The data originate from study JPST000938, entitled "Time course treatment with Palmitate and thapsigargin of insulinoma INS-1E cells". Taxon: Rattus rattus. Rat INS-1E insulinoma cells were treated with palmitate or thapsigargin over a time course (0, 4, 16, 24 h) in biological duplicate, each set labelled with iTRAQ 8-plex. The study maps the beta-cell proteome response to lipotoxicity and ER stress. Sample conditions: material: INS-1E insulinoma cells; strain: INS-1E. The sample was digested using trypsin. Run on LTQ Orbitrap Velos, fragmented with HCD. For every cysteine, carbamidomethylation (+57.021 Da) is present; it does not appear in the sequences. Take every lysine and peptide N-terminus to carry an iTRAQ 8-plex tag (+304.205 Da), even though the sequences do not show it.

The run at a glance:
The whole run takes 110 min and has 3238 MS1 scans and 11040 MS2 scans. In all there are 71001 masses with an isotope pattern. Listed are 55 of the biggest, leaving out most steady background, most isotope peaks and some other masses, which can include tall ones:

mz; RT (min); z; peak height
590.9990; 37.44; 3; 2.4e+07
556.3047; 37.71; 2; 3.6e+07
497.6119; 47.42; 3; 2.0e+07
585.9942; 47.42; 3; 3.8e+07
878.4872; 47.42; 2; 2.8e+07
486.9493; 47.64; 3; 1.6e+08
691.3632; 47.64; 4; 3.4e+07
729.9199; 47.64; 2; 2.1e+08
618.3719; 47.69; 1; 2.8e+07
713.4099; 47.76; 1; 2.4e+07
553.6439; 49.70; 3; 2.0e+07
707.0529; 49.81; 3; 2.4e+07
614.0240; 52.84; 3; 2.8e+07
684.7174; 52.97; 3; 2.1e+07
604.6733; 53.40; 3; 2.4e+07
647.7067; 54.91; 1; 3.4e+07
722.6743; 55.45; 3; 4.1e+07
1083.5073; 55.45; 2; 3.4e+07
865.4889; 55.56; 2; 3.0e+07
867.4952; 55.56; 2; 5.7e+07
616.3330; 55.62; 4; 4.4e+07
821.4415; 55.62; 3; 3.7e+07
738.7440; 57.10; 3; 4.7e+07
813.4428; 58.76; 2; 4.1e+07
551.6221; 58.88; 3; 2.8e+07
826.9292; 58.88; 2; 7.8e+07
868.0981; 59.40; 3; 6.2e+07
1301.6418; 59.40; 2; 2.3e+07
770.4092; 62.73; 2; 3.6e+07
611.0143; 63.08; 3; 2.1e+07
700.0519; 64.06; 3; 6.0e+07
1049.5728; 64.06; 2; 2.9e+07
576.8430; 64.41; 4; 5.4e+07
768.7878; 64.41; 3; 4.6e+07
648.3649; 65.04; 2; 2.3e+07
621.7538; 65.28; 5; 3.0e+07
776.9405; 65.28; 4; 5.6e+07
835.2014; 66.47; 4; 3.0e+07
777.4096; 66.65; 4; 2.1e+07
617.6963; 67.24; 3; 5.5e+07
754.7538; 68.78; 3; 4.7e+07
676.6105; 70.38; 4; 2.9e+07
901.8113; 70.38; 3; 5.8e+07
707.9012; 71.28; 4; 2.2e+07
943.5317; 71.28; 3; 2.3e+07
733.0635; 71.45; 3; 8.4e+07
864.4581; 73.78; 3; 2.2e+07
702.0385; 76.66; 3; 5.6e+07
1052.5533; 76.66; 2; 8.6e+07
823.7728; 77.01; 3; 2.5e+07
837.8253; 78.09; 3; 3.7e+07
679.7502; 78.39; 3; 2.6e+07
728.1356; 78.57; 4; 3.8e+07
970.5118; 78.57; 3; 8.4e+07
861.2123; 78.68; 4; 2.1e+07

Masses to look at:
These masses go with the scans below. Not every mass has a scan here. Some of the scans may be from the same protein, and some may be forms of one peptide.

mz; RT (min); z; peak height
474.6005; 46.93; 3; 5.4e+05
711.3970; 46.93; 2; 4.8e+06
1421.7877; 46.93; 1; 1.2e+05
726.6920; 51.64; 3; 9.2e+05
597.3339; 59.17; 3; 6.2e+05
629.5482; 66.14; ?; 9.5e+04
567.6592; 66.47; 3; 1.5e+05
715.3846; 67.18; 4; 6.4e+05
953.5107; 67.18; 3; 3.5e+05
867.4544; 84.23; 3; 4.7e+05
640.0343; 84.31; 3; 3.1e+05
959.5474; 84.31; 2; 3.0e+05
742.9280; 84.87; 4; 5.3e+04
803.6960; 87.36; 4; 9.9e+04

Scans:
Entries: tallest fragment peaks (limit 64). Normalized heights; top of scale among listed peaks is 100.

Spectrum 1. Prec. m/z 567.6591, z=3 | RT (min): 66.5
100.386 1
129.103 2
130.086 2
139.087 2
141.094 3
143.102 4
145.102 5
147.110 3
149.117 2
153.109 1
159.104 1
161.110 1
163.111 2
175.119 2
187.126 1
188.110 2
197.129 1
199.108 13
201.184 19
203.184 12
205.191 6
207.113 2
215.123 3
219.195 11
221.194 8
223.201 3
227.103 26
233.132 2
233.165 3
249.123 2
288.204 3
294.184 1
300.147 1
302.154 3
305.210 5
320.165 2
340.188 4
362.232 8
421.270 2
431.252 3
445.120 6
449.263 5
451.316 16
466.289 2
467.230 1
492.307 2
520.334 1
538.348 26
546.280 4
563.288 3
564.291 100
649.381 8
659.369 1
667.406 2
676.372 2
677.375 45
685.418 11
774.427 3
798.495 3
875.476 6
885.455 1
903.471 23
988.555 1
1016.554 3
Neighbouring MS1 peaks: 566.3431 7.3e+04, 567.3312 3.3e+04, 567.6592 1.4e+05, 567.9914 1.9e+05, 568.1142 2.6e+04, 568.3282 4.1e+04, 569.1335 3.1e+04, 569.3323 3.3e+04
Interpretation: GSDLPELFSK [confident]
Source protein: BicC family RNA binding protein 1 (Bicc1, A0A0G2K0Y0, Rattus norvegicus)
Interpreted peaks: 199.108: internal PE-CO; 227.103: internal PE; 305.210: whole tag; 340.188: internal LPE; 362.232: b1; 421.270: a2; 431.252: b2-H2O; 449.263: b2; 451.316: y1; 520.334: y2-H2O; 538.348: y2; 546.280: b3-H2O; 564.291: b3; 649.381: a4; 659.369: b4-H2O; 667.406: y3-H2O; 677.375: b4; 685.418: y3; 774.427: b5; 798.495: y4; 875.476: a6; 885.455: b6-H2O; 903.471: b6; 988.555: a7; 1016.554: b7

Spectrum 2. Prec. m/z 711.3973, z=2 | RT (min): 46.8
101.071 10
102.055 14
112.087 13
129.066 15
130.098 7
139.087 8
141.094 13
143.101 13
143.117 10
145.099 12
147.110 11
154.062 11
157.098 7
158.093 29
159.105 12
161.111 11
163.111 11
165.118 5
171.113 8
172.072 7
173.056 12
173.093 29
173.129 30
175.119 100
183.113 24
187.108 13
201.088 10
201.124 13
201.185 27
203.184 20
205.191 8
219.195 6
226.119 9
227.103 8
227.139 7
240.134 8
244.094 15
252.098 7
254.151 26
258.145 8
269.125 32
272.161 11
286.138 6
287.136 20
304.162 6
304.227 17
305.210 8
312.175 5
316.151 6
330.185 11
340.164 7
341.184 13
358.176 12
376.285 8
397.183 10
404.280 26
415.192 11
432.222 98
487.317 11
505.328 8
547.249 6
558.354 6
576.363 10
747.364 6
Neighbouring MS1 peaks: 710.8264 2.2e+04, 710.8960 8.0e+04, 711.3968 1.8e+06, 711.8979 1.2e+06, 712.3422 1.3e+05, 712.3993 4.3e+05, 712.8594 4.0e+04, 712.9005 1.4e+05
Interpretation: VTAVSIDGAER [confident]
Source protein: Torsin-1A-interacting protein 2 (Tor1aip2, Q6P752, Rattus norvegicus)
Interpreted peaks: 102.055: immonium E; 112.087: immonium R-NH3; 158.093: y1-NH3; 175.119: y1; 240.134: internal AVS-H2O; 244.094: internal DGA; 254.151: internal TAV-H2O; 258.145: internal AVS; 272.161: internal TAV; 286.138: internal IDG; 287.136: y2-NH3; 304.162: y2; 305.210: whole tag; 316.151: internal SID; 358.176: y3-NH3; 376.285: a1; 404.280: b1; 415.192: y4-NH3; 432.222: y4; 487.317: b2-H2O; 505.328: b2; 547.249: y5; 558.354: b3-H2O; 576.363: b3; 747.364: y7

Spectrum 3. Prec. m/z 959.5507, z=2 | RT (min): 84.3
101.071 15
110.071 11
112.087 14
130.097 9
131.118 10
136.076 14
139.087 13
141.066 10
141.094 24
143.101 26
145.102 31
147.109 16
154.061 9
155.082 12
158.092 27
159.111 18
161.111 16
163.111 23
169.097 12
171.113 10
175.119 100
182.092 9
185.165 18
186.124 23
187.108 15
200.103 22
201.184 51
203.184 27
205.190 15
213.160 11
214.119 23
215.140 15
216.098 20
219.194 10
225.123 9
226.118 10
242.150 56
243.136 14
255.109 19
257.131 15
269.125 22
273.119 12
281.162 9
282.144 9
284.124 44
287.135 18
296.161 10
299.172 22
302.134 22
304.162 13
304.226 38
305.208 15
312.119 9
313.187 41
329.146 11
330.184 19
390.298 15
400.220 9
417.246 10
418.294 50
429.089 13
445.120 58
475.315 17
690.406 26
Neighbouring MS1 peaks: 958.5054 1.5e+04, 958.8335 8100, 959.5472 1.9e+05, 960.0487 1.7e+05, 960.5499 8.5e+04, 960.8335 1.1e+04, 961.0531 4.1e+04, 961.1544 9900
Interpretation: LGTNVDSVLQAVIER [fairly confident]
Source protein: Similar to expressed sequence AA407526 isoform a (Predicted) (Guf1, A6JD91, Rattus norvegicus)
Interpreted peaks: 101.071: immonium Q; 112.087: immonium R-NH3; 158.092: y1-NH3; 175.119: y1; 255.109: internal GTN-H2O; 273.119: internal GTN; 284.124: internal VDS-H2O; 287.135: y2-NH3; 299.172: internal QAV; 302.134: internal VDS; 304.162: y2; 305.208: whole tag; 313.187: internal LQA; 329.146: internal NVD; 390.298: a1; 400.220: y3-NH3; 417.246: y3; 418.294: b1; 475.315: b2; 690.406: b4

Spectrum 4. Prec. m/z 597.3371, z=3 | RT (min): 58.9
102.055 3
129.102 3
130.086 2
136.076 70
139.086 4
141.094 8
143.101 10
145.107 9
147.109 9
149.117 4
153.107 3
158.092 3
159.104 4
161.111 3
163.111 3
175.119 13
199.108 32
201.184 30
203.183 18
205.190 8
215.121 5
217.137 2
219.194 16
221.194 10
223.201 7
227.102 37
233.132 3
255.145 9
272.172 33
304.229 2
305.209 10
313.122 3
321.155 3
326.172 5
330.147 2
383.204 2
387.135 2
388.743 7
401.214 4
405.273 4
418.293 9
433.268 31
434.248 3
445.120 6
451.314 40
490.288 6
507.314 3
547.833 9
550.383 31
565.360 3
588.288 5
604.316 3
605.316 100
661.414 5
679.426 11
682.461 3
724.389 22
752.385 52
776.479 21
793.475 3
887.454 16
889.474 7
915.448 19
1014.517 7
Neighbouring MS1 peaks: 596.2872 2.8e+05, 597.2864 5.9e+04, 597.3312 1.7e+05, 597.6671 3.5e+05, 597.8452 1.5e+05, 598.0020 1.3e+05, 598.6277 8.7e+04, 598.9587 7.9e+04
Interpretation: QGDFYVPEVK [confident]
Source protein: Testis expressed 264 (Tex264, A6I2V0, Rattus norvegicus)
Interpreted peaks: 102.055: immonium E; 136.076: immonium Y; 199.108: internal PE-CO; 227.102: internal PE; 305.209: whole tag; 326.172: internal VPE; 388.743: y4++; 405.273: a1; 433.268: b1; 451.314: y1; 490.288: b2; 550.383: y2; 588.288: b3-NH3; 605.316: b3; 661.414: y3-H2O; 679.426: y3; 724.389: a4; 752.385: b4; 776.479: y4; 887.454: a5; 915.448: b5; 1014.517: b6

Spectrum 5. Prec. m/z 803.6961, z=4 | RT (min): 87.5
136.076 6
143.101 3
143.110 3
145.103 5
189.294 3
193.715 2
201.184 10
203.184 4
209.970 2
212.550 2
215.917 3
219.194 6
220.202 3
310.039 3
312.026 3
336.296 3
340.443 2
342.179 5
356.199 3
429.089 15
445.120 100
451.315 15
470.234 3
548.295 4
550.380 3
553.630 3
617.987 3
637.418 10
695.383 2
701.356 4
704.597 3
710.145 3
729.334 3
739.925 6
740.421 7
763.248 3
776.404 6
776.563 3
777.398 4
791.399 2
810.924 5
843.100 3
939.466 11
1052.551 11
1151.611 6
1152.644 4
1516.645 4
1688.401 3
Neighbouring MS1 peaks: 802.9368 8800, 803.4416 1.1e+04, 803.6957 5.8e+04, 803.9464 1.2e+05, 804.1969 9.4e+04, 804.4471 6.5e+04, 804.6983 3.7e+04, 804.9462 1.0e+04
Interpretation: DQVEYLVQQNVIPPFCNLLSVK [fairly confident]
Source protein: Importin subunit alpha (Kpna3, Q56R18, Rattus norvegicus)
Interpreted peaks: 136.076: immonium Y; 342.179: internal QNV; 451.315: y1; 470.234: internal VQQN; 548.295: b2; 550.380: y2; 637.418: y3; 729.334: internal PPFCNL; 776.404: b4; 777.398: b4 iso1; 939.466: b5; 1052.551: b6; 1151.611: b7

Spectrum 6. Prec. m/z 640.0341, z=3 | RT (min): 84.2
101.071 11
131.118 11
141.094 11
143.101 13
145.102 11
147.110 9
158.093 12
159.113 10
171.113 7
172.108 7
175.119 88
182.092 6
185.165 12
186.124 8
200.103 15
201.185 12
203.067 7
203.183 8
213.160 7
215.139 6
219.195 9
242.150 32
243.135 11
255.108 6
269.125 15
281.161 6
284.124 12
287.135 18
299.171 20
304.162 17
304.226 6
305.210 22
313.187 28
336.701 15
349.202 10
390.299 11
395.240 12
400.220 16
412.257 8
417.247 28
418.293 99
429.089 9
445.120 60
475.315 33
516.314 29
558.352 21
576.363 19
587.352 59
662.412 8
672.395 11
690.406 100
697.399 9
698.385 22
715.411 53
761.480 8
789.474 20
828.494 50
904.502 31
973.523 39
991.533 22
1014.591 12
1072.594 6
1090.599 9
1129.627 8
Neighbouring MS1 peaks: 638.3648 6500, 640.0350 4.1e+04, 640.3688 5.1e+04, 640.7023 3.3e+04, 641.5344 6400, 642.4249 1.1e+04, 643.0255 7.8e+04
The same neutral mass as scan 3, in a different charge state and at about the same time. Shared peaks include that scan's b1, b2, b4, y1, y2 and y3.
Interpretation: LGTNVDSVLQAVIER [confident]
Source protein: Similar to expressed sequence AA407526 isoform a (Predicted) (Guf1, A6JD91, Rattus norvegicus)
Interpreted peaks: 101.071: immonium Q; 158.093: y1-NH3; 171.113: internal AV; 172.108: internal QA-CO; 175.119: y1; 185.165: internal VL-CO; 200.103: internal QA; 203.067: internal DS; 213.160: internal VL; 215.139: internal IE-CO; 242.150: internal LQ; 243.135: internal IE; 287.135: y2-NH3; 299.171: internal QAV; 304.162: y2; 305.210: whole tag; 313.187: internal LQA; 349.202: y6-H2O++; 390.299: a1; 400.220: y3-NH3; 412.257: internal VLQA; 417.247: y3; 418.293: b1; 475.315: b2; 516.314: y4; 558.352: b3-H2O; 576.363: b3; 587.352: y5; 662.412: a4; 672.395: b4-H2O; 690.406: b4; 697.399: y6-H2O; 698.385: y6-NH3; 715.411: y6; 761.480: a5; 789.474: b5; 828.494: y7; 904.502: b6; 973.523: b7-H2O; 991.533: b7; 1014.591: y9; 1072.594: b8-H2O; 1090.599: b8; 1129.627: y10

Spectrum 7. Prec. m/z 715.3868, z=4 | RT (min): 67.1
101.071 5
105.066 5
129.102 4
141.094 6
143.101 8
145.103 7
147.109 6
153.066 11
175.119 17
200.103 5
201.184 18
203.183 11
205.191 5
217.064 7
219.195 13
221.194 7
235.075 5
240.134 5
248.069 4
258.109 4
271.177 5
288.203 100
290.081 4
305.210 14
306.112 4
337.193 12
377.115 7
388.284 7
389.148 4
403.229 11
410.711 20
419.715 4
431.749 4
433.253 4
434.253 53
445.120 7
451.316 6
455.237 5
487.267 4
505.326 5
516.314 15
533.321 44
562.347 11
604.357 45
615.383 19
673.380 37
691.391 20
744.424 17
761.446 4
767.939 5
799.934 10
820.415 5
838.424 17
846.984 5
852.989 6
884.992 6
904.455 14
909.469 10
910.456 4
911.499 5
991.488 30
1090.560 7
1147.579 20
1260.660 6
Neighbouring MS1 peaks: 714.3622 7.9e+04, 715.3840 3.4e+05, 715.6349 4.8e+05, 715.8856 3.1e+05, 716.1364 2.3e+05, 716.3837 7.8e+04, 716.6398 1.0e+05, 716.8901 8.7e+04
Interpretation: EVASM[+15.9949]AQEKLGVSCEVIDLR [confident]
Source protein: 2-oxoisovalerate dehydrogenase subunit beta, mitochondrial (Bckdhb, P35738, Rattus norvegicus)
Interpreted peaks: 101.071: immonium Q; 175.119: y1; 200.103: internal AQ; 217.064: internal SM[+15.9949]-H2O; 235.075: internal SM[+15.9949]; 248.069: internal SC; 258.109: internal QE; 271.177: y2-NH3; 288.203: y2; 290.081: internal CE; 305.210: whole tag; 306.112: internal ASM[+15.9949]; 377.115: internal SCE; 389.148: internal CEV; 403.229: y3; 434.253: b1; 505.326: a2; 516.314: y4; 533.321: b2; 562.347: internal EK; 604.357: b3; 615.383: y5; 673.380: b4-H2O; 691.391: b4; 744.424: y6; 761.446: internal AQEK; 799.934: b9++; 820.415: b5-H2O; 838.424: b5; 846.984: y12++; 884.992: b11++; 904.455: y7; 909.469: b6; 911.499: y13++; 991.488: y8; 1090.560: y9; 1147.579: y10; 1260.660: y11

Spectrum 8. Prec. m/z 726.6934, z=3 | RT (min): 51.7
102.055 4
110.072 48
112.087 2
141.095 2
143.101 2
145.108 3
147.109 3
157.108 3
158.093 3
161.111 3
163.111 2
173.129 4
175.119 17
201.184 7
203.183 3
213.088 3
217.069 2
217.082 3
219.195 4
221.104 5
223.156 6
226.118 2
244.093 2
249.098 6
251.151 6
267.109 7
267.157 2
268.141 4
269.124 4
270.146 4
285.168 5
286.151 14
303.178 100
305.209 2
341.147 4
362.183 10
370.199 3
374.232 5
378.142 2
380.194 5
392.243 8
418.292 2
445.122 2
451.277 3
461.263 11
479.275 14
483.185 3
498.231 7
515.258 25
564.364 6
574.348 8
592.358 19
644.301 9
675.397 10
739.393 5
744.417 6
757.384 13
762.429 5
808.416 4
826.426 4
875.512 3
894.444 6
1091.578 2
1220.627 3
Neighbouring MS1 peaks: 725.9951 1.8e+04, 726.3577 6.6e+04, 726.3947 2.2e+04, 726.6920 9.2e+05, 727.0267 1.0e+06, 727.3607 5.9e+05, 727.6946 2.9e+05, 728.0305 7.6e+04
Interpretation: SSLM[+15.9949]SLSEEHLEPDQR [confident]
Source protein: A-kinase anchor protein 13 (Akap13, F1M3G7, Rattus norvegicus)
Interpreted peaks: 102.055: immonium E; 110.072: immonium H; 112.087: immonium R-NH3; 157.108: y1-H2O; 158.093: y1-NH3; 175.119: y1; 213.088: internal PD; 217.082: internal SE; 223.156: internal HL-CO; 244.093: internal DQ; 249.098: internal EH-H2O; 251.151: internal HL; 267.109: internal EH; 285.168: y2-H2O; 286.151: y2-NH3; 303.178: y2; 305.209: whole tag; 341.147: internal PDQ; 362.183: internal EHL-H2O; 380.194: internal EHL; 392.243: b1; 451.277: a2; 461.263: b2-H2O; 479.275: b2; 483.185: internal SEEH; 498.231: y4-NH3; 515.258: y4; 564.364: a3; 574.348: b3-H2O; 592.358: b3; 644.301: y5; 675.397: b4-CH4SO; 739.393: b4; 757.384: y6; 762.429: b5-CH4SO; 808.416: b5-H2O; 826.426: b5; 875.512: b6-CH4SO; 894.444: y7; 1091.578: b8-CH4SO; 1220.627: b9-CH4SO

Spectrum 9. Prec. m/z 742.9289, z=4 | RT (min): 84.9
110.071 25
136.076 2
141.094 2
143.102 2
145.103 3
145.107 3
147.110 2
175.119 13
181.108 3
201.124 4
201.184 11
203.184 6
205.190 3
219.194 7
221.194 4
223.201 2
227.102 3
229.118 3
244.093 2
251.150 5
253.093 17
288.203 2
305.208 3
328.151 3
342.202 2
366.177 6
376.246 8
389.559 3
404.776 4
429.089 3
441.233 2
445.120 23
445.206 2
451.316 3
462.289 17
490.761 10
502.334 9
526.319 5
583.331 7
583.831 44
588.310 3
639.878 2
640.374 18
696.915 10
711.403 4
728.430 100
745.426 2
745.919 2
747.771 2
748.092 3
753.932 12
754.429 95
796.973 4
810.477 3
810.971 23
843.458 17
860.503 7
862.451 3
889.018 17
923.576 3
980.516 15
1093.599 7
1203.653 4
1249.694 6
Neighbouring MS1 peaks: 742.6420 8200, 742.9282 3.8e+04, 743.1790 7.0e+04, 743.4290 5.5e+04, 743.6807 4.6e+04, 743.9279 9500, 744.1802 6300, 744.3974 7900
Interpretation: AKDQDILDLVGVLHDPETLLR [confident]
Source protein: Porphobilinogen deaminase (Hmbs, P19356, Rattus norvegicus)
Interpreted peaks: 110.071: immonium H; 175.119: y1; 201.124: internal DI-CO; 227.102: internal PE; 229.118: internal DI; 244.093: internal DQ; 251.150: internal LH; 253.093: internal HD; 288.203: y2; 305.208: whole tag; 328.151: internal PET; 342.202: internal DIL; 366.177: internal LHD; 376.246: b1; 404.776: b2++; 441.233: internal PETL; 462.289: b3++; 490.761: y8++; 502.334: y4; 526.319: b4++; 583.831: b5++; 640.374: b6++; 696.915: b7++; 711.403: y6-NH3; 728.430: y6; 745.426: b8-H2O++; 745.919: b8-NH3++; 747.771: b15+++; 754.429: b8++; 810.971: b9++; 843.458: y7; 860.503: b10++; 889.018: b11++; 923.576: b3; 980.516: y8; 1093.599: y9; 1249.694: y11

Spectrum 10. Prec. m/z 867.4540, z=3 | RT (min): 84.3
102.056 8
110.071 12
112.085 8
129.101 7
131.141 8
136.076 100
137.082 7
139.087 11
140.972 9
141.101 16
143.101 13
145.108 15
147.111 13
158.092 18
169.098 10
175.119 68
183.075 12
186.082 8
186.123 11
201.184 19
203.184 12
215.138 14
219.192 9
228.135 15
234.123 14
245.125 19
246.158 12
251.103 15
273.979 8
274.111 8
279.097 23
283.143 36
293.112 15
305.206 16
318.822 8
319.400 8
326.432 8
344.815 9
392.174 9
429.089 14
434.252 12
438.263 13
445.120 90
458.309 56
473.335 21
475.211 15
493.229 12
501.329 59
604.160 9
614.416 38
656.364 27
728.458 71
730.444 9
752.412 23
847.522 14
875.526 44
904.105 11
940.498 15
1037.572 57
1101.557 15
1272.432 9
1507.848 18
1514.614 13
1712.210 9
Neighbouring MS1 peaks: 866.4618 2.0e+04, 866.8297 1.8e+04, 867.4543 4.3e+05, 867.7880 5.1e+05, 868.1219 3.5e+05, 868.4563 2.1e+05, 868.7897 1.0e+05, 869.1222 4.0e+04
Interpretation: no confident match

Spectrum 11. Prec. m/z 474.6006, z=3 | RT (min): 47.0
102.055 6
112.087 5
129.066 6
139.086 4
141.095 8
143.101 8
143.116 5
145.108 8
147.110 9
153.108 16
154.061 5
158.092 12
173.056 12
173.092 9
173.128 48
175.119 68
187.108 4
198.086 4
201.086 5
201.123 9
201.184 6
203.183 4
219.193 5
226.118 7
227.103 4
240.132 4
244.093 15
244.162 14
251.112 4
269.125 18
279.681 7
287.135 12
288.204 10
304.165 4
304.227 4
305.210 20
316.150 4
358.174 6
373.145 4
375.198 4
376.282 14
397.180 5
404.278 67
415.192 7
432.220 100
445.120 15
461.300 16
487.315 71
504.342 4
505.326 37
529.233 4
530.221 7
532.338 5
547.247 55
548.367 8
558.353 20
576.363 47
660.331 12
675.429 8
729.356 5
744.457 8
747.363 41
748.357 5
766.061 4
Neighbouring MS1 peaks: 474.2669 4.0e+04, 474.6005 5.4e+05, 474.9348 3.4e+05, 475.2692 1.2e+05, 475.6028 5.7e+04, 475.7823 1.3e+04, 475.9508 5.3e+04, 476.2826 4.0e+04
Same neutral mass as scan 2, in a different charge state and at about the same time. Shared peaks include that scan's b1, b2, b3, y1, y2, y4, y5 and y7.
Interpretation: VTAVSIDGAER [confident]
Source protein: Torsin-1A-interacting protein 2 (Tor1aip2, Q6P752, Rattus norvegicus)
Interpreted peaks: 102.055: immonium E; 112.087: immonium R-NH3; 129.066: internal GA; 158.092: y1-NH3; 173.056: internal DG; 173.092: internal TA; 173.128: internal SI-CO; 175.119: y1; 187.108: internal VS; 201.086: internal AE; 201.123: internal SI; 244.093: internal DGA; 287.135: y2-NH3; 304.165: y2; 305.210: whole tag; 316.150: internal SID; 358.174: y3-NH3; 375.198: y3; 376.282: a1; 404.278: b1; 415.192: y4-NH3; 432.220: y4; 487.315: b2-H2O; 505.326: b2; 529.233: y5-H2O; 530.221: y5-NH3; 547.247: y5; 548.367: a3; 558.353: b3-H2O; 576.363: b3; 660.331: y6; 675.429: b4; 729.356: y7-H2O; 744.457: b5-H2O; 747.363: y7; 748.357: y7 iso1

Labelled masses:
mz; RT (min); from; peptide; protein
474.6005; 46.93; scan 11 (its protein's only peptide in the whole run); VTAVSIDGAER; Tor1aip2 (rests on one peptide)
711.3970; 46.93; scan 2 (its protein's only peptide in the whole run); VTAVSIDGAER; Tor1aip2 (rests on one peptide)
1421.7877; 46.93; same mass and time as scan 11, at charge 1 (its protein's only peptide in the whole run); VTAVSIDGAER; Tor1aip2 (rests on one peptide)
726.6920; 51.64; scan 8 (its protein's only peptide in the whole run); SSLM[+15.9949]SLSEEHLEPDQR; Akap13 (rests on one peptide)
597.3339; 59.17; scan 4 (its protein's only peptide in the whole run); QGDFYVPEVK; Tex264 (rests on one peptide)
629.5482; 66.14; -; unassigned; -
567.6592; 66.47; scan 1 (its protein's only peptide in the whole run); GSDLPELFSK; Bicc1 (rests on one peptide)
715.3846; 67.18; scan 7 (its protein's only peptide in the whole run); EVASM[+15.9949]AQEKLGVSCEVIDLR; Bckdhb (rests on one peptide)
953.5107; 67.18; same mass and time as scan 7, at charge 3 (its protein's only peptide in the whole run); EVASM[+15.9949]AQEKLGVSCEVIDLR; Bckdhb (rests on one peptide)
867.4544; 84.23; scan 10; unassigned; -
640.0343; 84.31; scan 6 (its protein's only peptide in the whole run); LGTNVDSVLQAVIER; Guf1 (rests on one peptide)
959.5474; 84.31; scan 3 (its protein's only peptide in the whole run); LGTNVDSVLQAVIER; Guf1 (rests on one peptide)
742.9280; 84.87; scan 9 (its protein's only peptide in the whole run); AKDQDILDLVGVLHDPETLLR; Hmbs (rests on one peptide)
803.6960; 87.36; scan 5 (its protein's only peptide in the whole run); DQVEYLVQQNVIPPFCNLLSVK; Kpna3 (rests on one peptide)